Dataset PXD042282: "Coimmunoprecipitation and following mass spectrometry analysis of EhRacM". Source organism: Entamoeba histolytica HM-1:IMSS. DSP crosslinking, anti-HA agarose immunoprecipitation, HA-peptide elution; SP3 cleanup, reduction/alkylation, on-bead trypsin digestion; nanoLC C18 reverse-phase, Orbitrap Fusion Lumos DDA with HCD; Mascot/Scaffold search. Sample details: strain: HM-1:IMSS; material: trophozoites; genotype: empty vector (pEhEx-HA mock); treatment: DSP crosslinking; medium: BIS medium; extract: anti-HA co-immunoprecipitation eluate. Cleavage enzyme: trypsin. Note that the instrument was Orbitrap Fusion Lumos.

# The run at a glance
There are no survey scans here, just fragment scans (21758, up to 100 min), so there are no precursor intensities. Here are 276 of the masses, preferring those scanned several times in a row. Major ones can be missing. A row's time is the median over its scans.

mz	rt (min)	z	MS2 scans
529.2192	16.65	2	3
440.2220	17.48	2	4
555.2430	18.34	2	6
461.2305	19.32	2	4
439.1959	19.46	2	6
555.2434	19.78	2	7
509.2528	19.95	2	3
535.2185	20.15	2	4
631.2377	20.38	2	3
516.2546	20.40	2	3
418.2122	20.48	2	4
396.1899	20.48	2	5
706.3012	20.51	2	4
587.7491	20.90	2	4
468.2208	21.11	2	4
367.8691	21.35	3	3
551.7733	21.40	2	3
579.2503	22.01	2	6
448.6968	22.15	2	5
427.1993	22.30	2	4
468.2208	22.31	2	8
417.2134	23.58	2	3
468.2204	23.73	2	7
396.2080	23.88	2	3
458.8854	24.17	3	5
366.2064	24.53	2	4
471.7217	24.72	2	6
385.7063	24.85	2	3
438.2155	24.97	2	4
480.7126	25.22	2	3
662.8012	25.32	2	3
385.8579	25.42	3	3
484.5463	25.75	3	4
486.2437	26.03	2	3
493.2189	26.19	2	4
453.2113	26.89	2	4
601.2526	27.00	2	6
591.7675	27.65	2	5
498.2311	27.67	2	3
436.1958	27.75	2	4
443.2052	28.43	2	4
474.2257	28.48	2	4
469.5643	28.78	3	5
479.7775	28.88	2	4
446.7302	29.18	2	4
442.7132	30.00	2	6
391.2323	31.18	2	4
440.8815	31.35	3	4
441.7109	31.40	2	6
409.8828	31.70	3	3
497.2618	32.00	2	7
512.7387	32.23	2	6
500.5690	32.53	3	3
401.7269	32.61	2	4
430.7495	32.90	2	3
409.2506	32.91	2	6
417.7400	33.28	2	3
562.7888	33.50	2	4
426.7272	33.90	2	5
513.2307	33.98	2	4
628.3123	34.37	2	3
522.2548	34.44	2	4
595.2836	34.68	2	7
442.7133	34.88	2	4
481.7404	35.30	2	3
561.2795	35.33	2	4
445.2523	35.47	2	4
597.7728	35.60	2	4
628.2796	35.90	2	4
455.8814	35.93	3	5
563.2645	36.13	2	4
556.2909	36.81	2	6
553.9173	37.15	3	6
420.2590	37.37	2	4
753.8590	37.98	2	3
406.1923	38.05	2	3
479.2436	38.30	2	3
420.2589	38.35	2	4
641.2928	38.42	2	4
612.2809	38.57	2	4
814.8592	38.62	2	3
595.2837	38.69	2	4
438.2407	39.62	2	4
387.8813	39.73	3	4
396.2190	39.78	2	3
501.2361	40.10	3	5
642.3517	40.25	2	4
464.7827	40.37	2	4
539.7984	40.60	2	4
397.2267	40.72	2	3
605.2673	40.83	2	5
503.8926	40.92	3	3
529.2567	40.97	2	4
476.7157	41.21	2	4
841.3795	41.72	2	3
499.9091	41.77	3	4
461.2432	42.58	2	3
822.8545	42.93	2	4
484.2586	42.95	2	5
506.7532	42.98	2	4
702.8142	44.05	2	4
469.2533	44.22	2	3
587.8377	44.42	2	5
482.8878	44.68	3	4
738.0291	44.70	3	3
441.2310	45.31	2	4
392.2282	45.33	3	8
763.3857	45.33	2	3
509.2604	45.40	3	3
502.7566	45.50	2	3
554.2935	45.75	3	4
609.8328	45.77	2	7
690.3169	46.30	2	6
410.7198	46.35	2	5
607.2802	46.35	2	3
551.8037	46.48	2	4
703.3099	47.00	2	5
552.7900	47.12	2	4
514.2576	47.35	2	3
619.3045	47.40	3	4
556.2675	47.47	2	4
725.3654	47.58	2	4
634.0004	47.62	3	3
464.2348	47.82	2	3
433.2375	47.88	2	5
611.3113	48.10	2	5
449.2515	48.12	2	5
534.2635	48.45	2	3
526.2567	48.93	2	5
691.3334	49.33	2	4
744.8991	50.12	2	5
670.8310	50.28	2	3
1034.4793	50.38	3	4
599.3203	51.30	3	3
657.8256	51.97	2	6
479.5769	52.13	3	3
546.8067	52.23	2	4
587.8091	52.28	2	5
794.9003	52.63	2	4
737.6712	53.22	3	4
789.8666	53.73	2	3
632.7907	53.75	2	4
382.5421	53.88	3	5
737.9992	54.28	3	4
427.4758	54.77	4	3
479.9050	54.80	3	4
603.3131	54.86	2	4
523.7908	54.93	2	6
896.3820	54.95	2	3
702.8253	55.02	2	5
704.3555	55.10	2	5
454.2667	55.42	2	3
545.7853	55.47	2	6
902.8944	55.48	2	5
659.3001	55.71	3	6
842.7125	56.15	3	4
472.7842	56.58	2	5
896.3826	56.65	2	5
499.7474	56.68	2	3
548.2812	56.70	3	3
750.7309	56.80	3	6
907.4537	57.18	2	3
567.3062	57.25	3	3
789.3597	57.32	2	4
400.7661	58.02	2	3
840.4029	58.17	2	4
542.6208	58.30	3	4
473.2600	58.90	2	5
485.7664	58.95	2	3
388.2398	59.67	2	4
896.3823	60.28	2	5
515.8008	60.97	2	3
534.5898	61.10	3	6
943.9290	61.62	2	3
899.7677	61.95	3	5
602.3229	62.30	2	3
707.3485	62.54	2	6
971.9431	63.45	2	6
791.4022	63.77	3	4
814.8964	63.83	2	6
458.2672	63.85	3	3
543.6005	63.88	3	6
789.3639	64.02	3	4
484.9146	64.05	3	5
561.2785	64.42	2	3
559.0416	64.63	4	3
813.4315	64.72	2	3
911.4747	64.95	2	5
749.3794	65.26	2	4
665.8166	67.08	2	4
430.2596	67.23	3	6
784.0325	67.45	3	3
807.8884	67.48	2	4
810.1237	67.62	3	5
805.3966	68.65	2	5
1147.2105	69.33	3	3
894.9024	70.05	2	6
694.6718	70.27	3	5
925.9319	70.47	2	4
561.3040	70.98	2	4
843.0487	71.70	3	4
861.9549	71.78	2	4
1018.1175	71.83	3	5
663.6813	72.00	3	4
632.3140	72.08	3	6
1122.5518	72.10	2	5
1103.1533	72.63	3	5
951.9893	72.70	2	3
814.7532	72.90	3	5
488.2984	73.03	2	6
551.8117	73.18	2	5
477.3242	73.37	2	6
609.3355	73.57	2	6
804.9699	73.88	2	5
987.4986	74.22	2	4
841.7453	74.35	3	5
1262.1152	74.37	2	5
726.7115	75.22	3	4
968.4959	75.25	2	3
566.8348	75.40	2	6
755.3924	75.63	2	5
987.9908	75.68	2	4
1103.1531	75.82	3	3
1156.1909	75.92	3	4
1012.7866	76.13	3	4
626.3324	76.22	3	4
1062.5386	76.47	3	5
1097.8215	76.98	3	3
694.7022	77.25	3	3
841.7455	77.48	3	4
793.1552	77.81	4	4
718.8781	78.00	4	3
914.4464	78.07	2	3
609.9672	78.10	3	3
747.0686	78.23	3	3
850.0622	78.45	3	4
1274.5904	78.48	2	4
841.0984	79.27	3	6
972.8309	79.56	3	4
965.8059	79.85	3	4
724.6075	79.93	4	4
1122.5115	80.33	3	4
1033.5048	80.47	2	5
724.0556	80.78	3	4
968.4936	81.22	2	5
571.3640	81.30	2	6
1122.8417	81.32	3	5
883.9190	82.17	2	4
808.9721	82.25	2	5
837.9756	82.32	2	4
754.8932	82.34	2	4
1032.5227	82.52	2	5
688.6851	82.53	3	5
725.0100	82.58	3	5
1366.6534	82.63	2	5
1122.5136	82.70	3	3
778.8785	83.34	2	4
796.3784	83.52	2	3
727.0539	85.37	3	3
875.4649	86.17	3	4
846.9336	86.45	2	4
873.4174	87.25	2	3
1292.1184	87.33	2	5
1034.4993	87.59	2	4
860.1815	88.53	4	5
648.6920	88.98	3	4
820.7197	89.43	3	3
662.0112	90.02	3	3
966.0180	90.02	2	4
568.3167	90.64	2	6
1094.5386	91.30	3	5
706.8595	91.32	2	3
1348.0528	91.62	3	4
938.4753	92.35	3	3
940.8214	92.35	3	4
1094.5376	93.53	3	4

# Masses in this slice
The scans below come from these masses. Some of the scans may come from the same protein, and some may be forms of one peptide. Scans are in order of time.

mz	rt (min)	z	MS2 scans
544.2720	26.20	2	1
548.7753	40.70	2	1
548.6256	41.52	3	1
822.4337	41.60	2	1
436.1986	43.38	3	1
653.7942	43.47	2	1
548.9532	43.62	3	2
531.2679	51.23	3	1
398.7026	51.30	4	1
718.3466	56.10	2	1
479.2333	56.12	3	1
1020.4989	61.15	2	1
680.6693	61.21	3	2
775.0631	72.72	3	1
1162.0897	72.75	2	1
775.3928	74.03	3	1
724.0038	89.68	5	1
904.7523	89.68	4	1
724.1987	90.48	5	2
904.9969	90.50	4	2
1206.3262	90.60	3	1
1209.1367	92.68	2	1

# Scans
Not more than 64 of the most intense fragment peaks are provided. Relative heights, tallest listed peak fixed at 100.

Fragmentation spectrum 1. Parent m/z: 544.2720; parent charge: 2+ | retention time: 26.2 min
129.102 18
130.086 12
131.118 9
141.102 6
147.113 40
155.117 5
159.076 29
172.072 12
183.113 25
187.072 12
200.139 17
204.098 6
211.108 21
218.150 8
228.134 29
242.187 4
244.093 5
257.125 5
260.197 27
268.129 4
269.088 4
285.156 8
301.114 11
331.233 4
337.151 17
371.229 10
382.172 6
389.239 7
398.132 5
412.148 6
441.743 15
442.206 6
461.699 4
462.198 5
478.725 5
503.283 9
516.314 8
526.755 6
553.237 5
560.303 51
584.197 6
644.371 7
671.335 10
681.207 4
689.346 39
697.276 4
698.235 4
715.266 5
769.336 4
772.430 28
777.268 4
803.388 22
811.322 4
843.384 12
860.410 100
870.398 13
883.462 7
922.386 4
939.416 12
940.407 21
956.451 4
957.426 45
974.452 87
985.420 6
Fragment ions:
147.113 y1+ +K
260.197 y2+ +L
389.239 y3+ +E
503.283 y4+ +N
560.303 y5+ +G
689.346 y6+ +E
803.388 y7+ +N
860.410 y8+ +G
974.452 y9+ +N
228.134 b2+ +IN
285.156 b3+ +G
129.102 y1-H2O+
130.086 y1-NH3+
242.187 y2-H2O+
371.229 y3-H2O+
671.335 y6-H2O+
843.384 y8-NH3+
956.451 y9-H2O+
957.426 y9-NH3+
478.725 y9-H2O++
211.108 b2-NH3+
268.129 b3-NH3+
382.172 b4-NH3+
811.322 b8-NH3+
200.139 a2+
172.072 internal-NG
244.093 internal-NE
301.114 internal-GNE
Top hit: INGNEGNELK
Estimated confidence: 0.99
Another precursor seems to contribute: DAQGAQNALAK [z=2] - b2+ 187.072, y2+ 218.150, y3+ 331.233, y5+ 516.314, y6+ 644.371, y8+ 772.430

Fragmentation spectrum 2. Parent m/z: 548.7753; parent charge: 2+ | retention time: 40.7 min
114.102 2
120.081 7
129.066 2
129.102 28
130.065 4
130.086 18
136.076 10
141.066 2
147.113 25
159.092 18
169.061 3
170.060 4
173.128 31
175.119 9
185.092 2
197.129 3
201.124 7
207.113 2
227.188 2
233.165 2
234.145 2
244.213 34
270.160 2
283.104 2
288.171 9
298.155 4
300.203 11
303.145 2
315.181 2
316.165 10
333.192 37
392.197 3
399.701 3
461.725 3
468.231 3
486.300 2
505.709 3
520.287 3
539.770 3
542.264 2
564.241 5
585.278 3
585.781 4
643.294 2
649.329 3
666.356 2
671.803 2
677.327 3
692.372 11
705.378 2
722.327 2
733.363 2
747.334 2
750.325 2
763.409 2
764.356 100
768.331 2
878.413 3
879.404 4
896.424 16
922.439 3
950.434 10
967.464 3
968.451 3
Fragment ions:
147.113 y1+ +K
333.192 y2+ +W
733.363 y5+ +RED
896.424 y6+ +Y
201.124 b2+ +SL
520.287 b4+ +YR
649.329 b5+ +E
764.356 b6+ +D
950.434 b7+ +W
129.102 y1-H2O+
130.086 y1-NH3+
315.181 y2-H2O+
316.165 y2-NH3+
878.413 y6-H2O+
879.404 y6-NH3+
747.334 b6-NH3+
173.128 a2+
922.439 a7+
539.770 precursor-H2O++
564.241 internal-YRED
136.076 Imm-Y
159.092 Imm-W
Top hit: SLYREDWK
Estimated confidence: 0.99

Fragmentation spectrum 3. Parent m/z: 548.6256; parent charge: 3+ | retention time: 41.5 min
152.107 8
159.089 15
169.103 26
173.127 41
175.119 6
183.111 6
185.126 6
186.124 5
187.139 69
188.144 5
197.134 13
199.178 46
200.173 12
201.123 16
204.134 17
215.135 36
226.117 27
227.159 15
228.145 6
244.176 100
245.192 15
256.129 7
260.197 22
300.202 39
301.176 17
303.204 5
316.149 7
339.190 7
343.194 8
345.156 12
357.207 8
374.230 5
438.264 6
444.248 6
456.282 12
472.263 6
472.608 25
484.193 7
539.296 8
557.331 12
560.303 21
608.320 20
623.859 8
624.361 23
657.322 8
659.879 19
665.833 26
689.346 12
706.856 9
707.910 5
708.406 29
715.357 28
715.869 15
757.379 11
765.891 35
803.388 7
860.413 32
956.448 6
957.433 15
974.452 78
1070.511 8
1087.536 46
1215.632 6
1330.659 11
Relative to scan 1, the neutral mass is about 556.33 Da heavier. Shared peaks include that scan's y2+, y5+, y6+, y7+, y8+ and y9+.
Fragment ions:
260.197 y2+ +LK
560.303 y5+ +GNE
689.346 y6+ +E
803.388 y7+ +N
860.413 y8+ +G
974.452 y9+ +N
1087.536 y10+ +I
1215.632 y11+ +K
608.320 y11++
1330.659 y12+ +D
665.833 y12++
765.891 y14++ +TV
557.331 b5+
956.448 y9-H2O+
957.433 y9-NH3+
1070.511 y10-NH3+
657.322 y12-NH3++
706.856 y13-NH3++
757.379 y14-NH3++
316.149 internal-TVD
444.248 internal-TVDK
456.282 internal-VDKI
Top hit: ITVDKINGNEGNELK
Estimated confidence: 0.99

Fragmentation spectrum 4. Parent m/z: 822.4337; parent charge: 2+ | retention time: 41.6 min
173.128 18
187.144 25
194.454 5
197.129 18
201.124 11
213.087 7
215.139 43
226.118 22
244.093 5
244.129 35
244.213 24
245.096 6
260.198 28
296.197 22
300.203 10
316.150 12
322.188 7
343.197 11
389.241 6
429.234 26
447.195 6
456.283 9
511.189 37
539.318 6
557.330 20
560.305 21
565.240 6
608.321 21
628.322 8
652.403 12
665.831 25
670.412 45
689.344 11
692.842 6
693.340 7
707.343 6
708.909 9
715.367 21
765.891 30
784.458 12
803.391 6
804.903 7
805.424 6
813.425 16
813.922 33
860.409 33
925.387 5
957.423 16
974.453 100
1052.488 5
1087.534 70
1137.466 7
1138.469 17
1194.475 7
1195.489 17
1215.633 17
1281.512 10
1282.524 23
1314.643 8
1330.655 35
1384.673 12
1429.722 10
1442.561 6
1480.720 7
The same neutral mass as scan 3, in a different charge state and at about the same time. Recurring here: scan 3's y8+, y9+, y10+, y11+, y11++, y12+, y12++ and y14++.
Fragment ions:
260.198 y2+ +LK
389.241 y3+ +E
560.305 y5+ +GN
689.344 y6+ +E
803.391 y7+ +N
860.409 y8+ +G
974.453 y9+ +N
1087.534 y10+ +I
1215.633 y11+ +K
608.321 y11++
1330.655 y12+ +D
665.831 y12++
1429.722 y13+ +V
715.367 y13++
765.891 y14++ +T
215.139 b2+ +IT
429.234 b4+ +VD
557.330 b5+ +K
670.412 b6+ +I
784.458 b7+ +N
628.322 b12++
1384.673 b13+ +E
692.842 b13++
957.423 y9-NH3+
197.129 b2-H2O+
296.197 b3-H2O+
539.318 b5-H2O+
652.403 b6-H2O+
1480.720 b14-NH3+
187.144 a2+
813.425 precursor-H2O++
813.922 precursor-NH3++
173.128 internal-TV-CO
201.124 internal-TV
244.093 internal-NE
244.129 internal-DK
316.150 internal-TVD
343.197 internal-VDK
456.283 internal-VDKI
693.340 b13++ isotope
Top hit: ITVDKINGNEGNELK
Estimated confidence: 0.99

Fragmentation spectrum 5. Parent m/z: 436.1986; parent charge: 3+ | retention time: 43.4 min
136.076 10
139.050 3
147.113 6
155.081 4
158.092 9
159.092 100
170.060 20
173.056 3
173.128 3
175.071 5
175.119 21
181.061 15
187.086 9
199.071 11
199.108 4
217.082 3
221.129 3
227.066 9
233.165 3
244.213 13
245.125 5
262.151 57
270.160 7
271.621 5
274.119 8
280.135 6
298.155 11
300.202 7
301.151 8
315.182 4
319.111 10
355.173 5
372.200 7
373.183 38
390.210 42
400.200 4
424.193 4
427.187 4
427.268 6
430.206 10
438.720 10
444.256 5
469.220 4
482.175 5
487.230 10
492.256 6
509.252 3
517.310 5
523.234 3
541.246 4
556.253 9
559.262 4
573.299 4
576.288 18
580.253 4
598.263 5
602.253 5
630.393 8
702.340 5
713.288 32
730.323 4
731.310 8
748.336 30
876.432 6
Fragment ions:
175.119 y1+ +R
262.151 y2+ +S
390.210 y3+ +Q
576.288 y4+ +W
748.336 y6+ +GD
876.432 y7+ +K
438.720 y7++
158.092 y1-NH3+
245.125 y2-NH3+
372.200 y3-H2O+
373.183 y3-NH3+
730.323 y6-H2O+
430.206 y7-NH3++
227.066 b2-H2O+
541.246 b4-H2O+
598.263 b5-H2O+
713.288 b6-H2O+
217.082 a2+
173.056 internal-GD
301.151 internal-KGD
315.182 internal-WK
487.230 internal-DWKG
159.092 Imm-W
Top hit: EDWKGDWQSR
Estimated confidence: 0.99

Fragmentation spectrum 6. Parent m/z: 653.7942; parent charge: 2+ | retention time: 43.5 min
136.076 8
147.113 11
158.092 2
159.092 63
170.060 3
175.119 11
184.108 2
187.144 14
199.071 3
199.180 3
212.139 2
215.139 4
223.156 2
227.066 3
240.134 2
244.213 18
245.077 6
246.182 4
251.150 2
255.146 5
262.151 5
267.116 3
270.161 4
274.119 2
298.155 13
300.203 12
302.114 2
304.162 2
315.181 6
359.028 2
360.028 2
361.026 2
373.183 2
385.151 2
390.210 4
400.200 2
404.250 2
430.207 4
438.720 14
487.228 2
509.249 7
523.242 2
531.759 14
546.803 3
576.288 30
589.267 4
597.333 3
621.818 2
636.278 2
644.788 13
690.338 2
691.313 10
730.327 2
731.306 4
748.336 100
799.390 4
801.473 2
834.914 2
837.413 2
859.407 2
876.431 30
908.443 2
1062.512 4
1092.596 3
The same neutral mass as scan 5, at another charge and at about the same time. Shared peaks include that scan's y1+, y2+, y3+, y4+, y6+, y7+ and y7++.
Fragment ions:
175.119 y1+ +R
262.151 y2+ +S
390.210 y3+ +Q
576.288 y4+ +W
691.313 y5+ +D
748.336 y6+ +G
876.431 y7+ +K
438.720 y7++
1062.512 y8+ +W
531.759 y8++
589.267 y9++ +D
245.077 b2+ +ED
731.306 b6+
158.092 y1-NH3+
373.183 y3-NH3+
730.327 y6-H2O+
859.407 y7-NH3+
430.207 y7-NH3++
523.242 y8-NH3++
227.066 b2-H2O+
644.788 precursor-H2O++
274.119 internal-DW-CO
302.114 internal-DW
315.181 internal-WK
487.228 internal-DWKG
159.092 Imm-W
Top hit: EDWKGDWQSR
Estimated confidence: 0.99

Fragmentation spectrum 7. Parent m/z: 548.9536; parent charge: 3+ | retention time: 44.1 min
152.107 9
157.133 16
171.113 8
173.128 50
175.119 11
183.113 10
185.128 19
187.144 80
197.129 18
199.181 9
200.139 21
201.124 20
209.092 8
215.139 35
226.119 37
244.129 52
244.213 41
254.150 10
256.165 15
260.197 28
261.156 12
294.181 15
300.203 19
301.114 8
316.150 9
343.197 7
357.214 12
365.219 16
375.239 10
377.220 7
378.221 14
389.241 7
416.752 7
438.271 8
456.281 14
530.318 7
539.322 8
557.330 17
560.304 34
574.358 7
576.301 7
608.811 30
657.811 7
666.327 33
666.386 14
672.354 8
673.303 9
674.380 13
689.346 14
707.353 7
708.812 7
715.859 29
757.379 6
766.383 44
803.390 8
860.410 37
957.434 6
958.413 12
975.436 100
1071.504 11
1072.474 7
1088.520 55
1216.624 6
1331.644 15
Relative to scan 3, the neutral mass is about 0.98 Da heavier. Shared peaks include scan 3's b5+, y2+, y5+, y6+, y7+ and y8+. Moved by the same mass, divided by the ion's charge: that scan's y9+ to 975.436, y10+ to 1088.520, y11+ to 1216.624, y11++ to 608.811, y12+ to 1331.644.
Fragment ions:
260.197 y2+ +LK
389.241 y3+ +E
560.304 y5+ +GN
689.346 y6+ +E
803.390 y7+ +N
860.410 y8+ +G
975.436 y9+ +N(+0.98)
1088.520 y10+ +I
1216.624 y11+ +K
608.811 y11++
1331.644 y12+ +D
666.327 y12++
715.859 y13++ +V
766.383 y14++ +T
215.139 b2+ +IT
557.330 b5+ +VDK
957.434 y9-H2O+
958.413 y9-NH3+
1071.504 y10-NH3+
657.811 y12-NH3++
707.353 y13-NH3++
757.379 y14-H2O++
197.129 b2-H2O+
539.322 b5-H2O+
187.144 a2+
173.128 internal-TV-CO
183.113 internal-TV-H2O
201.124 internal-TV
244.129 internal-DK
301.114 internal-GNE
316.150 internal-TVD
343.197 internal-VDK
357.214 internal-DKI
456.281 internal-VDKI
Top hit: ITVDKIN(+0.98)GNEGNELK
Estimated confidence: 0.99

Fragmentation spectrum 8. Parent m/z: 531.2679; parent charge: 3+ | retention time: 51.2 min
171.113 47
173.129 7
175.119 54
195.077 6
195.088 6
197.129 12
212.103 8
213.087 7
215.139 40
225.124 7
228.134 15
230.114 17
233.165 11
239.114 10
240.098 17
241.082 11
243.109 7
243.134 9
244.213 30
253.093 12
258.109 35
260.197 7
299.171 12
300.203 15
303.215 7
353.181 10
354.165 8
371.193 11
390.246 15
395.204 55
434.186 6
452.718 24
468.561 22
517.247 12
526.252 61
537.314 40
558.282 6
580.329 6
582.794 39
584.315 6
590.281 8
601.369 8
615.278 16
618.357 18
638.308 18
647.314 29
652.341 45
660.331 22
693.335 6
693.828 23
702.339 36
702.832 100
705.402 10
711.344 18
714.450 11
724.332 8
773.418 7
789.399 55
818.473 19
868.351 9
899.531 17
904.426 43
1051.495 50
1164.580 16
Fragment ions:
175.119 y1+ +R
303.215 y2+ +K
390.246 y3+ +S
537.314 y4+ +F
652.341 y5+ +D
789.399 y6+ +H
395.204 y6++
904.426 y7+ +D
452.718 y7++
1051.495 y8+ +F
526.252 y8++
1164.580 y9+ +I
582.794 y9++
647.314 y10++ +E
711.344 y11++ +Q
171.113 b2+ +AV
299.171 b3+ +Q
517.247 y8-H2O++
638.308 y10-H2O++
702.339 y11-H2O++
702.832 y11-NH3++
215.139 internal-EI-CO
225.124 internal-EI-H2O
228.134 internal-VQ
230.114 internal-QE-CO
240.098 internal-QE-H2O
243.134 internal-EI
253.093 internal-DH
258.109 internal-QE
353.181 internal-QEI-H2O
371.193 internal-QEI
Top hit: AVQEIFDHDFSKR
Estimated confidence: 0.99

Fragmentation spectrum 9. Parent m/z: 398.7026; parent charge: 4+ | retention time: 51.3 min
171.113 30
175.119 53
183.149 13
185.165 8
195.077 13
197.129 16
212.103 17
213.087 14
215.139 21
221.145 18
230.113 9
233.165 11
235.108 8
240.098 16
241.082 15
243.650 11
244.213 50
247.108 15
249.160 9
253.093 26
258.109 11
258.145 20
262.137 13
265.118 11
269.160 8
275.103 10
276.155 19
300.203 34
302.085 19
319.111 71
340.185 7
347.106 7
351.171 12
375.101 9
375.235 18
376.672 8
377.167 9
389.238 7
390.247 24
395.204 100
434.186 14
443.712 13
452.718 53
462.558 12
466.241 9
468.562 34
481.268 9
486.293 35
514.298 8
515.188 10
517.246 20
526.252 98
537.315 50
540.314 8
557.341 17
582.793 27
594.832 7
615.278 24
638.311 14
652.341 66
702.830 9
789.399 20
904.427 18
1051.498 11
The same neutral mass as scan 8, at another charge and at about the same time. Recurring here: that scan's y5+, y6+, y6++, y7+, y7++, y8+, y8++ and y9++.
Fragment ions:
175.119 y1+ +R
390.247 y3+ +SK
537.315 y4+ +F
269.160 y4++
652.341 y5+ +D
789.399 y6+ +H
395.204 y6++
904.427 y7+ +D
452.718 y7++
1051.498 y8+ +F
526.252 y8++
351.171 y8+++
582.793 y9++ +I
171.113 b2+ +AV
443.712 y7-H2O++
517.246 y8-H2O++
638.311 y10-H2O++
702.830 y11-NH3++
230.113 internal-QE-CO
235.108 internal-FS
240.098 internal-QE-H2O
253.093 internal-DH
258.109 internal-QE
515.188 internal-FDHD
Top hit: AVQEIFDHDFSKR
Estimated confidence: 0.99

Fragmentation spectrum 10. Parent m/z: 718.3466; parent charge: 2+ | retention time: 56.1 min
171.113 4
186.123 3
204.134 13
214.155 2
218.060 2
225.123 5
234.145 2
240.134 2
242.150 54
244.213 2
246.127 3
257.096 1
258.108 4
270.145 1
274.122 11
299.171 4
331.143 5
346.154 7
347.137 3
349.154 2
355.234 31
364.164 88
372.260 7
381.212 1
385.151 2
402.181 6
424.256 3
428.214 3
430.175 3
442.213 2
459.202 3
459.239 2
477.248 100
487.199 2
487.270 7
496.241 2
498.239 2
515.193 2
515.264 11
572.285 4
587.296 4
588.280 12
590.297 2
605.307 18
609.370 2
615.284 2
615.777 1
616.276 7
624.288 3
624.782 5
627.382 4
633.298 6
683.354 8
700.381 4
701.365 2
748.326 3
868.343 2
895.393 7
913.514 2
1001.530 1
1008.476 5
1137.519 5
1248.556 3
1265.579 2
Against scan 9, the neutral mass is about 156.10 Da lighter. Shared peaks include scan 9's b2+. Moved by the same mass: scan 9's y3+ to 234.145 (y2+ here), y4+ to 381.212 (y3+ here), y5+ to 496.241 (y4+ here), y6+ to 633.298 (y5+ here), y7+ to 748.326 (y6+ here).
Fragment ions:
234.145 y2+ +SK
381.212 y3+ +F
496.241 y4+ +D
633.298 y5+ +H
748.326 y6+ +D
895.393 y7+ +F
1008.476 y8+ +I
1137.519 y9+ +E
1265.579 y10+ +Q
171.113 b2+ +AV
299.171 b3+ +Q
428.214 b4+ +E
615.284 y5-H2O+
616.276 y5-NH3+
1248.556 y10-NH3+
624.288 y10-H2O++
624.782 y10-NH3++
Top hit: AVQEIFDHDFSK
Estimated confidence: 0.90

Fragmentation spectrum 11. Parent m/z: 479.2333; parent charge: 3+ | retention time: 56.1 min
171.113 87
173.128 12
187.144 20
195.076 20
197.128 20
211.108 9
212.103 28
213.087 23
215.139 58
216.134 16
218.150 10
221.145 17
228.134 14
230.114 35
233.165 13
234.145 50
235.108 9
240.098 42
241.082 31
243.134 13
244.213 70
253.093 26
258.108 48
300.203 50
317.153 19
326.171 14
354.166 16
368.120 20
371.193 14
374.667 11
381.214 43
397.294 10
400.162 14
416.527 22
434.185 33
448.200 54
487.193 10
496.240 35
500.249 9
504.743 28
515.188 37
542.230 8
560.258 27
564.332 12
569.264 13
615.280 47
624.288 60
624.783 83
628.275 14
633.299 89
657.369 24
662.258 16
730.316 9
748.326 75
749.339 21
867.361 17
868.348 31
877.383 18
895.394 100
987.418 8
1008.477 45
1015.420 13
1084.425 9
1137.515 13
Same neutral mass as scan 10, in a different charge state and at about the same time. The peaks in common include scan 10's y2+, y3+, y4+, y5+, y6+, y7+, y8+ and y9+.
Fragment ions:
234.145 y2+ +SK
381.214 y3+ +F
496.240 y4+ +D
633.299 y5+ +H
317.153 y5++
748.326 y6+ +D
374.667 y6++
895.394 y7+ +F
448.200 y7++
1008.477 y8+ +I
504.743 y8++
1137.515 y9+ +E
569.264 y9++
171.113 b2+ +AV
216.134 y2-H2O+
730.316 y6-H2O+
877.383 y7-H2O+
560.258 y9-H2O++
624.288 y10-H2O++
624.783 y10-NH3++
215.139 internal-EI-CO
228.134 internal-VQ
230.114 internal-QE-CO
235.108 internal-FS
240.098 internal-QE-H2O
243.134 internal-EI
253.093 internal-DH
258.108 internal-QE
368.120 internal-DHD
371.193 internal-QEI
400.162 internal-FDH
487.193 internal-HDFS
515.188 internal-FDHD
Top hit: AVQEIFDHDFSK
Estimated confidence: 0.99

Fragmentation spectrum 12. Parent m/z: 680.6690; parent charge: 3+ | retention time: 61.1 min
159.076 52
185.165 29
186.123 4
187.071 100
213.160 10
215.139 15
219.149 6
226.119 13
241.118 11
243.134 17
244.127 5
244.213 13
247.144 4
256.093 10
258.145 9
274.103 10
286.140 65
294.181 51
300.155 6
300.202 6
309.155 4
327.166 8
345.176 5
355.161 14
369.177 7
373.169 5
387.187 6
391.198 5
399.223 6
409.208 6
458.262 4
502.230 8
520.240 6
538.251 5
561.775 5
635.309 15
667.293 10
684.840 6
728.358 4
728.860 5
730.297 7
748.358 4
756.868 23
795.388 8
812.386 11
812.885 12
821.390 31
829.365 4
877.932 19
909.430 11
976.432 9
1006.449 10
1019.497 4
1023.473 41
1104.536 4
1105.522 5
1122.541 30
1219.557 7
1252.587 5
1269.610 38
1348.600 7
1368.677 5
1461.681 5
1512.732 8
Fragment ions:
294.181 y2+ +FK
409.208 y3+ +D
538.251 y4+ +E
667.293 y5+ +E
795.388 y6+ +K
909.430 y7+ +N
1023.473 y8+ +N
1122.541 y9+ +V
561.775 y9++
1269.610 y10+ +F
635.309 y10++
1368.677 y11+ +V
684.840 y11++
728.358 y12++ +S
1512.732 y13+ +G
756.868 y13++
821.390 y14++ +E
877.932 y15++ +I
187.071 b2+ +DA
286.140 b3+ +V
399.223 b4+ +I
391.198 y3-H2O+
520.240 y4-H2O+
1006.449 y8-NH3+
1104.536 y9-H2O+
1105.522 y9-NH3+
1252.587 y10-NH3+
748.358 y13-NH3++
812.386 y14-H2O++
812.885 y14-NH3++
159.076 a2+
258.145 a3+
185.165 internal-VI-CO
213.160 internal-VI
215.139 internal-IE-CO
219.149 internal-VF-CO
226.119 internal-GSV-H2O
243.134 internal-IE
244.127 internal-GSV
247.144 internal-VF
256.093 internal-EGS-H2O
274.103 internal-EGS
300.155 internal-IEG
369.177 internal-KEE-H2O
373.169 internal-EGSV
387.187 internal-KEE
728.860 y12++ isotope
Top hit: DAVIEGSVFVNNKEEDFK
Estimated confidence: 0.99

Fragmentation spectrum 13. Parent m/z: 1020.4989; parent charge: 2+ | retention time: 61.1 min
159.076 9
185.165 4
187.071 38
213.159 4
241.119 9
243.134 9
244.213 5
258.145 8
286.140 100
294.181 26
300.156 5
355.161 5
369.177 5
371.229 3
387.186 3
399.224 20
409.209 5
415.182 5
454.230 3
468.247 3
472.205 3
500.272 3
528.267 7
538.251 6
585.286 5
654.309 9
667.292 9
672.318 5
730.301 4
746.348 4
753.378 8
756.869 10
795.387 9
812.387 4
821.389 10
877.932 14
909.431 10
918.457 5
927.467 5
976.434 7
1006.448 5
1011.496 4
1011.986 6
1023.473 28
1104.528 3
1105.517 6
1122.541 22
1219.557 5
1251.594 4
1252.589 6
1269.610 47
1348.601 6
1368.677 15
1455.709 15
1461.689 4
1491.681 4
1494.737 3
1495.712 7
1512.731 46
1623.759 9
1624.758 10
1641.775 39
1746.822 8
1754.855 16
Same neutral mass as scan 12, in a different charge state and at about the same time. Recurring here: scan 12's y8+, y9+, y10+, y11+, y13+, y13++, y14++ and y15++.
Fragment ions:
294.181 y2+ +FK
409.209 y3+ +D
538.251 y4+ +E
667.292 y5+ +E
795.387 y6+ +K
909.431 y7+ +N
1023.473 y8+ +N
1122.541 y9+ +V
1269.610 y10+ +F
1368.677 y11+ +V
1455.709 y12+ +S
1512.731 y13+ +G
756.869 y13++
1641.775 y14+ +E
821.389 y14++
1754.855 y15+ +I
877.932 y15++
927.467 y16++ +V
187.071 b2+ +DA
286.140 b3+ +V
399.224 b4+ +I
528.267 b5+ +E
585.286 b6+ +G
672.318 b7+ +S
918.457 b9+ +VF
1746.822 b16+
1006.448 y8-NH3+
1104.528 y9-H2O+
1105.517 y9-NH3+
1251.594 y10-H2O+
1252.589 y10-NH3+
1495.712 y13-NH3+
1623.759 y14-H2O+
1624.758 y14-NH3+
812.387 y14-H2O++
654.309 b7-H2O+
753.378 b8-H2O+
159.076 a2+
258.145 a3+
371.229 a4+
500.272 a5+
1011.496 precursor-H2O++
1011.986 precursor-NH3++
185.165 internal-VI-CO
213.159 internal-VI
243.134 internal-IE
300.156 internal-IEG
369.177 internal-KEE-H2O
387.186 internal-KEE
Top hit: DAVIEGSVFVNNKEEDFK
Estimated confidence: 0.99

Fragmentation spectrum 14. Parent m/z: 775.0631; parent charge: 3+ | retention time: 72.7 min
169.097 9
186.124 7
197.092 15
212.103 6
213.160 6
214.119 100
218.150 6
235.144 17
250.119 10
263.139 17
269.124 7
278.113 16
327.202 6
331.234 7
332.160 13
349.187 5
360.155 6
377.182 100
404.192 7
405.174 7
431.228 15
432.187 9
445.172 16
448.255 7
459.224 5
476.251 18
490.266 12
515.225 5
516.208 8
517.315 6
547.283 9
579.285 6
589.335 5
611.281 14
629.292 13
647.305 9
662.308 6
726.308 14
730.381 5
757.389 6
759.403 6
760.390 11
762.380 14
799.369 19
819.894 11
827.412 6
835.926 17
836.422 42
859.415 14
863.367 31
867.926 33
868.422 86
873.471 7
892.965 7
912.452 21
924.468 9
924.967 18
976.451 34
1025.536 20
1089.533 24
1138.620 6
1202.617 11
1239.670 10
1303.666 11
Fragment ions:
611.281 y5+
726.308 y6+ +D
863.367 y7+ +H
432.187 y7++
976.451 y8+ +L
1089.533 y9+ +I
1202.617 y10+ +I
1303.666 y11+ +T
762.380 y13++ +GY
867.926 y15++ +PN
924.468 y16++ +L
214.119 b2+ +VN
377.182 b3+ +Y
476.251 b4+ +V
589.335 b5+ +L
547.283 y5-CH4SO+
662.308 y6-CH4SO+
799.369 y7-CH4SO+
912.452 y8-CH4SO+
1025.536 y9-CH4SO+
1138.620 y10-CH4SO+
1239.670 y11-CH4SO+
730.381 y13-CH4SO++
835.926 y15-CH4SO++
859.415 y15-NH3++
197.092 b2-NH3+
360.155 b3-NH3+
459.224 b4-NH3+
186.124 a2+
349.187 a3+
448.255 a4+
212.103 internal-PN
213.160 internal-VL
235.144 internal-YV-CO
250.119 internal-NY-CO
263.139 internal-YV
269.124 internal-PNG
278.113 internal-NY
490.266 internal-NYVL
924.967 y16++ isotope
Top hit: VNYVLPNGYTIILHDTM(+15.99)TSR
Estimated confidence: 0.99

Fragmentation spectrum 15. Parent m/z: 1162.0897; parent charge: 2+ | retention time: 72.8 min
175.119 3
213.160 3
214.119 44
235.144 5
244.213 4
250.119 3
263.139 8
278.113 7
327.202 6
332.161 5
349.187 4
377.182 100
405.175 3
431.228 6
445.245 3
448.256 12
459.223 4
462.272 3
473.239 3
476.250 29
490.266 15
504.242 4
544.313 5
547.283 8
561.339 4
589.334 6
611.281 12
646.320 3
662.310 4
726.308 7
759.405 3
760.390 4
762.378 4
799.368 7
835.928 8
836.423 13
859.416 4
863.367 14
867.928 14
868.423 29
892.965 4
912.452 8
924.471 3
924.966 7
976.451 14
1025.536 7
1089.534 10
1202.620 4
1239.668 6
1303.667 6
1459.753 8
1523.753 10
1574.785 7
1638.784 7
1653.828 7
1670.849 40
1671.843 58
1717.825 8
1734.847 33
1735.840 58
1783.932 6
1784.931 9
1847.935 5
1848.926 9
Same neutral mass as scan 14, in a different charge state and at about the same time. Shared peaks include scan 14's y7+, y8+, y9+, y10+, y11+, y13++, y15++ and y16++.
Fragment ions:
175.119 y1+ +R
611.281 y5+
726.308 y6+ +D
863.367 y7+ +H
976.451 y8+ +L
1089.534 y9+ +I
1202.620 y10+ +I
1303.667 y11+ +T
1523.753 y13+ +GY
762.378 y13++
1734.847 y15+ +PN
867.928 y15++
1847.935 y16+ +L
924.471 y16++
214.119 b2+ +VN
377.182 b3+ +Y
476.250 b4+ +V
589.334 b5+ +L
547.283 y5-CH4SO+
662.310 y6-CH4SO+
799.368 y7-CH4SO+
912.452 y8-CH4SO+
1025.536 y9-CH4SO+
1239.668 y11-CH4SO+
1459.753 y13-CH4SO+
1670.849 y15-CH4SO+
1717.825 y15-NH3+
835.928 y15-CH4SO++
859.416 y15-NH3++
1783.932 y16-CH4SO+
459.223 b4-NH3+
349.187 a3+
448.256 a4+
561.339 a5+
213.160 internal-VL
235.144 internal-YV-CO
250.119 internal-NY-CO
263.139 internal-YV
278.113 internal-NY
490.266 internal-NYVL
646.320 internal-PNGYTI
836.423 y15-CH4SO++ isotope
924.966 y16++ isotope
1671.843 y15-CH4SO+ isotope
1735.840 y15+ isotope
1784.931 y16-CH4SO+ isotope
1848.926 y16+ isotope
Top hit: VNYVLPNGYTIILHDTM(+15.99)TSR
Estimated confidence: 0.99

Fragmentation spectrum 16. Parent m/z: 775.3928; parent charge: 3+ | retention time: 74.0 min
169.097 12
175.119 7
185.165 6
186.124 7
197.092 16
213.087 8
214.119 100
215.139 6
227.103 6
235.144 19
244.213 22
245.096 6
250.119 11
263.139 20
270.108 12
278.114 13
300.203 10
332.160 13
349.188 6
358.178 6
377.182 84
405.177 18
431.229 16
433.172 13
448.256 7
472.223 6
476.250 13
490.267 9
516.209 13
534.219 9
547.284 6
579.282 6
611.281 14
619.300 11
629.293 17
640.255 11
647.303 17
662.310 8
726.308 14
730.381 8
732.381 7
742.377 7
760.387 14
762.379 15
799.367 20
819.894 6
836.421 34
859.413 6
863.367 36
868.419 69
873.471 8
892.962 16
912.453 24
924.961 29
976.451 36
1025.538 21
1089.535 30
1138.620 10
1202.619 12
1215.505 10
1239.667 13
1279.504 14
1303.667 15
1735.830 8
Against scan 14, this peptide measures about 0.99 Da heavier. The peaks in common include scan 14's y5+, y6+, y7+, y8+, y9+, y10+, y11+ and y13++. Shifted by that mass, divided by the ion's charge: scan 14's y15++ to 868.419, y16++ to 924.961.
Fragment ions:
175.119 y1+ +R
611.281 y5+
726.308 y6+ +D
863.367 y7+ +H
976.451 y8+ +L
1089.535 y9+ +I
1202.619 y10+ +I
1303.667 y11+ +T
762.379 y13++ +GY
819.894 y14++ +N(+0.98)
1735.830 y15+ +P
868.419 y15++
924.961 y16++ +L
214.119 b2+ +VN
377.182 b3+ +Y
476.250 b4+ +V
547.284 y5-CH4SO+
662.310 y6-CH4SO+
799.367 y7-CH4SO+
912.453 y8-CH4SO+
1025.538 y9-CH4SO+
1138.620 y10-CH4SO+
1239.667 y11-CH4SO+
730.381 y13-CH4SO++
836.421 y15-CH4SO++
859.413 y15-H2O++
892.962 y16-CH4SO++
197.092 b2-NH3+
186.124 a2+
349.188 a3+
448.256 a4+
213.087 internal-PN(+0.98)
215.139 internal-TI
235.144 internal-YV-CO
250.119 internal-NY-CO
263.139 internal-YV
270.108 internal-PN(+0.98)G
278.114 internal-NY
433.172 internal-PN(+0.98)GY
490.267 internal-NYVL
534.219 internal-PN(+0.98)GYT
647.303 internal-PN(+0.98)GYTI
Top hit: VNYVLPN(+0.98)GYTIILHDTM(+15.99)TSR
Estimated confidence: 0.99

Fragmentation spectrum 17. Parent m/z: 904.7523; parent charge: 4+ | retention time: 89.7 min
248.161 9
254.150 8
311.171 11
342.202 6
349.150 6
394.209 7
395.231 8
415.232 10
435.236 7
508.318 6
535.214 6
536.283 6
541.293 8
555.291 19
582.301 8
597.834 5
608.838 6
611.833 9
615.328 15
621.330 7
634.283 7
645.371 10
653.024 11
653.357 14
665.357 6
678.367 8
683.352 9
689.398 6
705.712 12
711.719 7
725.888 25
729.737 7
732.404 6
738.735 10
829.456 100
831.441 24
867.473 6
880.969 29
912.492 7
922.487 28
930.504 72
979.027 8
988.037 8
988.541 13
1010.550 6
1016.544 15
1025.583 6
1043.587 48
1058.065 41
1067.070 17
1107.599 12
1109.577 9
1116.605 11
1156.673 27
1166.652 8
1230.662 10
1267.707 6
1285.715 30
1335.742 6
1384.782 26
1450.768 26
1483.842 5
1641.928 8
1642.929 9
Fragment ions:
248.161 y2+ +TK
395.231 y3+ +F
508.318 y4+ +L
645.371 y5+ +H
732.404 y6+ +S
829.456 y7+ +P
415.232 y7++
930.504 y8+ +T
1043.587 y9+ +L
1156.673 y10+ +L
1285.715 y11+ +E
1384.782 y12+ +V
1483.842 y13+ +V
1641.928 y15+ +GT
349.150 b3+ +YAN
535.214 b5+ +GE
634.283 b6+ +V
1109.577 b10+
555.291 b10++
611.833 b11++ +I
1335.742 b12+ +L
1450.768 b13+ +D
725.888 b13++
831.441 b15++ +PN
880.969 b16++ +V
621.330 b17+++ +T
988.037 b18++ +L
1016.544 b19++ +G
1067.070 b20++ +T
711.719 b20+++
1116.605 b21++ +V
1230.662 b23++ +VE
912.492 y8-H2O+
1025.583 y9-H2O+
1267.707 y11-H2O+
922.487 b17-H2O++
979.027 b18-H2O++
1058.065 b20-H2O++
1107.599 b21-H2O++
311.171 internal-PNV
342.202 internal-ILD
435.236 internal-PSHL
582.301 internal-PSHLF
683.352 internal-PSHLFT
689.398 internal-PIHILD
988.541 b18++ isotope
1642.929 y15+ isotope
Top hit: YANGEVKPIHILDPNVTLGTVVELLTPSHLFTK
Estimated confidence: 0.99

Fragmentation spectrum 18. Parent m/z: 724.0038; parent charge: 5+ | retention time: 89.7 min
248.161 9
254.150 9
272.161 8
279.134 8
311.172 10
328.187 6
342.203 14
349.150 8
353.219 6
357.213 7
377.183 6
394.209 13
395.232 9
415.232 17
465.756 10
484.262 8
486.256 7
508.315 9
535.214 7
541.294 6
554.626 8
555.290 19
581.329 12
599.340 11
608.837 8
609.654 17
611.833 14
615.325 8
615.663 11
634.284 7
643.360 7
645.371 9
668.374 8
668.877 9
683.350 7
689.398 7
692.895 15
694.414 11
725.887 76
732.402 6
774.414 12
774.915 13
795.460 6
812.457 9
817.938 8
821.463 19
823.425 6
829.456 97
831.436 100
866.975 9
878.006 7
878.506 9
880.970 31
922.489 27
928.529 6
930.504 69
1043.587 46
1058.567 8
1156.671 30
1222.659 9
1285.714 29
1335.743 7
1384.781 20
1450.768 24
Same neutral mass as scan 17, at another charge and at about the same time. The peaks in common include that scan's y6+, y7+, y7++, y8+, y9+, y10+, y11+ and y12+.
Fragment ions:
248.161 y2+ +TK
395.232 y3+ +F
508.315 y4+ +L
645.371 y5+ +H
732.402 y6+ +S
829.456 y7+ +P
415.232 y7++
930.504 y8+ +T
465.756 y8++
1043.587 y9+ +L
1156.671 y10+ +L
1285.714 y11+ +E
643.360 y11++
1384.781 y12+ +V
692.895 y12++
821.463 y15++ +GTV
878.006 y16++ +L
928.529 y17++ +T
349.150 b3+ +YAN
535.214 b5+ +GE
634.284 b6+ +V
555.290 b10++
1222.659 b11+ +I
611.833 b11++
1335.743 b12+ +L
668.374 b12++
1450.768 b13+ +D
725.887 b13++
484.262 b13+++
774.414 b14++ +P
831.436 b15++ +N
554.626 b15+++
880.970 b16++ +V
812.457 y15-H2O++
922.489 b17-H2O++
254.150 internal-TLG-H2O
272.161 internal-TLG
311.172 internal-PNV
328.187 internal-VVE
342.203 internal-ILD
357.213 internal-EVK
683.350 internal-PSHLFT
689.398 internal-PIHILD
668.877 b12++ isotope
774.915 b14++ isotope
878.506 y16++ isotope
Top hit: YANGEVKPIHILDPNVTLGTVVELLTPSHLFTK
Estimated confidence: 0.99

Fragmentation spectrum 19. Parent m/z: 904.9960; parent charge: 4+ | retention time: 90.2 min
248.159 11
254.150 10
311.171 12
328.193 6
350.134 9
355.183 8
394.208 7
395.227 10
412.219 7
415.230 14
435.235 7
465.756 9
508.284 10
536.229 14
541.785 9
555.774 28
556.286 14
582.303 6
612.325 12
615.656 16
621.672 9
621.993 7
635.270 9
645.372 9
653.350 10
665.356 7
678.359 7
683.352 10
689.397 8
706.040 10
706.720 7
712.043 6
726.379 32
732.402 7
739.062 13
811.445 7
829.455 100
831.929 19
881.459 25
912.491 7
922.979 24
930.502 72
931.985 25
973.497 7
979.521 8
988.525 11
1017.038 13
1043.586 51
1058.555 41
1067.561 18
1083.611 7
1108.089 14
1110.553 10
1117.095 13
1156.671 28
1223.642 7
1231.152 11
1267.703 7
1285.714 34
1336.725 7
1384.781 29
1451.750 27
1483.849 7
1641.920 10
Compared with scan 18, the neutral mass is about 0.97 Da heavier. Shared peaks include that scan's y7+, y7++, y8+, y8++, y9+, y10+, y11+ and y12+. Shifted by that mass, divided by the ion's charge: scan 18's b6+ to 635.270, b11+ to 1223.642, b11++ to 612.325, b12+ to 1336.725, b13+ to 1451.750.
Fragment ions:
248.159 y2+ +TK
395.227 y3+ +F
645.372 y5+ +HL
732.402 y6+ +S
829.455 y7+ +P
415.230 y7++
930.502 y8+ +T
465.756 y8++
1043.586 y9+ +L
1156.671 y10+ +L
1285.714 y11+ +E
1384.781 y12+ +V
1483.849 y13+ +V
1641.920 y15+ +GT
1083.611 y20++
350.134 b3+ +YAN(+0.98)
635.270 b6+ +GEV
973.497 b9+ +KPI
1110.553 b10+ +H
1223.642 b11+ +I
612.325 b11++
1336.725 b12+ +L
1451.750 b13+ +D
726.379 b13++
831.929 b15++ +PN
881.459 b16++ +V
931.985 b17++ +T
988.525 b18++ +L
1017.038 b19++ +G
678.359 b19+++
1067.561 b20++ +T
712.043 b20+++
1117.095 b21++ +V
1231.152 b23++ +VE
811.445 y7-H2O+
912.491 y8-H2O+
1267.703 y11-H2O+
922.979 b17-H2O++
979.521 b18-H2O++
1058.555 b20-H2O++
1108.089 b21-H2O++
311.171 internal-PNV
412.219 internal-PNVT
435.235 internal-PSHL
582.303 internal-PSHLF
683.352 internal-PSHLFT
689.397 internal-PIHILD
Top hit: YAN(+0.98)GEVKPIHILDPNVTLGTVVELLTPSHLFTK
Estimated confidence: 0.95

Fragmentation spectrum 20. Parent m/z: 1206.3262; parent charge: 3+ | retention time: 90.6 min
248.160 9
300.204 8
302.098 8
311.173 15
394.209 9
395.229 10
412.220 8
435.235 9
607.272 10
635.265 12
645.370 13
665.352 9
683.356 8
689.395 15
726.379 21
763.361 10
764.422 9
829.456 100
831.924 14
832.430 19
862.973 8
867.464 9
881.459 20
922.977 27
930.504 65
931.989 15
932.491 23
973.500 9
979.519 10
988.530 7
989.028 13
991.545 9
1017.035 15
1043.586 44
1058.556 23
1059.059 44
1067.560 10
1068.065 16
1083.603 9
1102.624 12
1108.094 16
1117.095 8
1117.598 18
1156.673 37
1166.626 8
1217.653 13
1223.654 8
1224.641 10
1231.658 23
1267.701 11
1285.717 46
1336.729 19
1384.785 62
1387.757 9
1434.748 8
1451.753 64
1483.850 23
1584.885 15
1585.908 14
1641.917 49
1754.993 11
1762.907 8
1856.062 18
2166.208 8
Same neutral mass as scan 19, in a different charge state and at about the same time. Recurring here: that scan's y8+, y9+, y10+, y11+, y12+, y13+, y15+ and y20++.
Fragment ions:
248.160 y2+ +TK
395.229 y3+ +F
645.370 y5+ +HL
829.456 y7+ +PS
930.504 y8+ +T
1043.586 y9+ +L
1156.673 y10+ +L
1285.717 y11+ +E
1384.785 y12+ +V
1483.850 y13+ +V
1584.885 y14+ +T
1641.917 y15+ +G
1754.993 y16+ +L
1856.062 y17+ +T
2166.208 y20+ +PNV
1083.603 y20++
635.265 b6+
763.361 b7+ +K
973.500 b9+ +PI
1223.654 b11+ +HI
1336.729 b12+ +L
1451.753 b13+ +D
726.379 b13++
831.924 b15++ +PN
881.459 b16++ +V
931.989 b17++ +T
988.530 b18++ +L
1017.035 b19++ +G
1067.560 b20++ +T
1117.095 b21++ +V
1166.626 b22++ +V
1267.701 y11-H2O+
922.977 b17-H2O++
979.519 b18-H2O++
1058.556 b20-H2O++
1059.059 b20-NH3++
1108.094 b21-H2O++
607.272 a6+
302.098 internal-N(+0.98)GE
311.173 internal-PNV
412.220 internal-PNVT
435.235 internal-PSHL
689.395 internal-PIHILD
832.430 b15++ isotope
932.491 b17++ isotope
989.028 b18++ isotope
1068.065 b20++ isotope
1117.598 b21++ isotope
Top hit: YAN(+0.98)GEVKPIHILDPNVTLGTVVELLTPSHLFTK
Estimated confidence: 0.90

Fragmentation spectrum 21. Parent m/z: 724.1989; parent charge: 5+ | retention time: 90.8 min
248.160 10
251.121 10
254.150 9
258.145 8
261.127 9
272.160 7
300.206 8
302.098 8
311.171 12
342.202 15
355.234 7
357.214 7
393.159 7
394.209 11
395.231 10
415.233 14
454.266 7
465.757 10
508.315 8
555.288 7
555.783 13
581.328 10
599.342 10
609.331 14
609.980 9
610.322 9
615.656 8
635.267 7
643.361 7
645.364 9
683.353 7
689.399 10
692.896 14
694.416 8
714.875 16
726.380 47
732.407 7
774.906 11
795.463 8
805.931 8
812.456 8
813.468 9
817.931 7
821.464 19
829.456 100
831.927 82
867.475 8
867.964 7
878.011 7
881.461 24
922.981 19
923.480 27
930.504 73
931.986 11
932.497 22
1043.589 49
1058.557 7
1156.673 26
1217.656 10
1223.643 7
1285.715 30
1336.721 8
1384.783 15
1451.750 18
Same neutral mass as scan 20, in a different charge state and at about the same time. Recurring here: scan 20's y2+, y3+, y7+, y8+, y9+, y10+, y11+ and y12+.
Fragment ions:
248.160 y2+ +TK
395.231 y3+ +F
508.315 y4+ +L
732.407 y6+ +SH
829.456 y7+ +P
415.233 y7++
930.504 y8+ +T
465.757 y8++
1043.589 y9+ +L
1156.673 y10+ +L
1285.715 y11+ +E
643.361 y11++
1384.783 y12+ +V
692.896 y12++
821.464 y15++ +GTV
878.011 y16++ +L
635.267 b6+
555.783 b10++
1223.643 b11+ +I
1336.721 b12+ +L
1451.750 b13+ +D
726.380 b13++
774.906 b14++ +P
831.927 b15++ +N
881.461 b16++ +V
931.986 b17++ +T
812.456 y15-H2O++
922.981 b17-H2O++
923.480 b17-NH3++
1058.557 b20-H2O++
254.150 internal-TLG-H2O
258.145 internal-GTV
272.160 internal-TLG
302.098 internal-N(+0.98)GE
311.171 internal-PNV
342.202 internal-ILD
357.214 internal-EVK
454.266 internal-EVKP
683.353 internal-PSHLFT
689.399 internal-PIHILD
Top hit: YAN(+0.98)GEVKPIHILDPNVTLGTVVELLTPSHLFTK
Estimated confidence: 0.90

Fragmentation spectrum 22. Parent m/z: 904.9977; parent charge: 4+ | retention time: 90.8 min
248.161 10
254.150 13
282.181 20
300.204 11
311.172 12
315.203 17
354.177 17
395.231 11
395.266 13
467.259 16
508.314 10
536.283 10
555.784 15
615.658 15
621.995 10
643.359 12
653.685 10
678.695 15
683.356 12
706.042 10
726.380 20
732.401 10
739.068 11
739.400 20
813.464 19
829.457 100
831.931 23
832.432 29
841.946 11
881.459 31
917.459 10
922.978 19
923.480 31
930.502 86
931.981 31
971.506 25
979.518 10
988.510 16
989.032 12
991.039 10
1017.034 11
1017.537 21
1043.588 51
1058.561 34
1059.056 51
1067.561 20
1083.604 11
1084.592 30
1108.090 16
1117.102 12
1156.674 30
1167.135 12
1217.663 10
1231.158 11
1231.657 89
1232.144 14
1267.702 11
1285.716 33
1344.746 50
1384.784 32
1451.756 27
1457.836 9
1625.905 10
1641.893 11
The same neutral mass as scan 21, in a different charge state and at about the same time. Shared peaks include that scan's y6+, y7+, y8+, y9+, y10+, y11+, y11++ and y12+.
Fragment ions:
248.161 y2+ +TK
395.231 y3+ +F
508.314 y4+ +L
732.401 y6+ +SH
829.457 y7+ +P
930.502 y8+ +T
1043.588 y9+ +L
1156.674 y10+ +L
1285.716 y11+ +E
643.359 y11++
1384.784 y12+ +V
1083.604 y20++
555.784 b10++
1451.756 b13+ +ILD
726.380 b13++
831.931 b15++ +PN
881.459 b16++ +V
931.981 b17++ +T
1017.034 b19++ +LG
1067.561 b20++ +T
1117.102 b21++ +V
1231.158 b23++ +VE
1267.702 y11-H2O+
1625.905 y30-NH3++
922.978 b17-H2O++
923.480 b17-NH3++
979.518 b18-H2O++
1058.561 b20-H2O++
1059.056 b20-NH3++
1108.090 b21-H2O++
311.172 internal-PNV
683.356 internal-PSHLFT
832.432 b15++ isotope
1017.537 b19++ isotope
Top hit: YAN(+0.98)GEVKPIHILDPNVTLGTVVELLTPSHLFTK
Estimated confidence: 0.85

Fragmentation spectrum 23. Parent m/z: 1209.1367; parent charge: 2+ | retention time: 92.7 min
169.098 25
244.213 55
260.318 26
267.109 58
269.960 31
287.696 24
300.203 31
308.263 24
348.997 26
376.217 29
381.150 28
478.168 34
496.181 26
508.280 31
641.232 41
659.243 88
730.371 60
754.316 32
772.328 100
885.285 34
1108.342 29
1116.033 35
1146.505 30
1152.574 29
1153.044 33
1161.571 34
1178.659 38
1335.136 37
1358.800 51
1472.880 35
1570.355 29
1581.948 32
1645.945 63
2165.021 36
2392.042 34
Fragment ions:
508.280 y4+
1358.800 y12+
1645.945 y15+ +SSI
267.109 b2+ +EH
381.150 b3+ +N
496.181 b4+ +D
659.243 b5+ +Y
772.328 b6+ +I
1146.505 b10+
1581.948 y15-CH4SO+
478.168 b4-H2O+
641.232 b5-H2O+
754.316 b6-H2O+
Top hit: EHNDYISSISPLIVELVM(+15.99)TIK
Estimated confidence: 0.90

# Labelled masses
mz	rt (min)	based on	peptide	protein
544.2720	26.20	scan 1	INGNEGNELK	PEPCK2 (or a close relative)
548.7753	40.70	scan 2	SLYREDWK	PEPCK2 (or a close relative)
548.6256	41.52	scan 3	ITVDKINGNEGNELK	PEPCK2 (or a close relative)
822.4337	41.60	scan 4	ITVDKINGNEGNELK	PEPCK2 (or a close relative)
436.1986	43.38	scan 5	EDWKGDWQSR	PEPCK2 (or a close relative)
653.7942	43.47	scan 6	EDWKGDWQSR	PEPCK2 (or a close relative)
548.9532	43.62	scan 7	ITVDKIN(+0.98)GNEGNELK	PEPCK2 (or a close relative)
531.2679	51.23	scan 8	AVQEIFDHDFSKR	PEPCK2
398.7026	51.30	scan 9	AVQEIFDHDFSKR	PEPCK2
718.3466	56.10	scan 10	AVQEIFDHDFSK	PEPCK2
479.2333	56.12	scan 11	AVQEIFDHDFSK	PEPCK2
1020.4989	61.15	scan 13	DAVIEGSVFVNNKEEDFK	PEPCK2 (or a close relative)
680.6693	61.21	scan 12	DAVIEGSVFVNNKEEDFK	PEPCK2 (or a close relative)
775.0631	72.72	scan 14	VNYVLPNGYTIILHDTM(+15.99)TSR	PEPCK2 (or a close relative)
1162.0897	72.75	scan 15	VNYVLPNGYTIILHDTM(+15.99)TSR	PEPCK2 (or a close relative)
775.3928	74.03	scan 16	VNYVLPN(+0.98)GYTIILHDTM(+15.99)TSR	PEPCK2 (or a close relative)
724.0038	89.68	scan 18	YANGEVKPIHILDPNVTLGTVVELLTPSHLFTK	PEPCK2 (or a close relative)
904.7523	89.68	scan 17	YANGEVKPIHILDPNVTLGTVVELLTPSHLFTK	PEPCK2 (or a close relative)
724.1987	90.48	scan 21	YAN(+0.98)GEVKPIHILDPNVTLGTVVELLTPSHLFTK	PEPCK2 (or a close relative)
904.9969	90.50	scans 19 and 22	YAN(+0.98)GEVKPIHILDPNVTLGTVVELLTPSHLFTK	PEPCK2 (or a close relative)
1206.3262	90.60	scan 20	YAN(+0.98)GEVKPIHILDPNVTLGTVVELLTPSHLFTK	PEPCK2 (or a close relative)
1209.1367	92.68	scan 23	EHNDYISSISPLIVELVM(+15.99)TIK	PEPCK2 (or a close relative)

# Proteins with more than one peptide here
- Scans 1, 2, 3, 4, 5, 6, 7, 8, 9, 10, 11, 12, 13, 14, 15, 16, 17, 18, 19, 20, 21, 22 and 23: 10 peptides of PPi-type phosphoenolpyruvate carboxykinase 2 (PEPCK2, C4M1E4). These scans cover residues 445-464 and 498-611 of its 1153 residues. 8 of the peptides could also come from a close relative.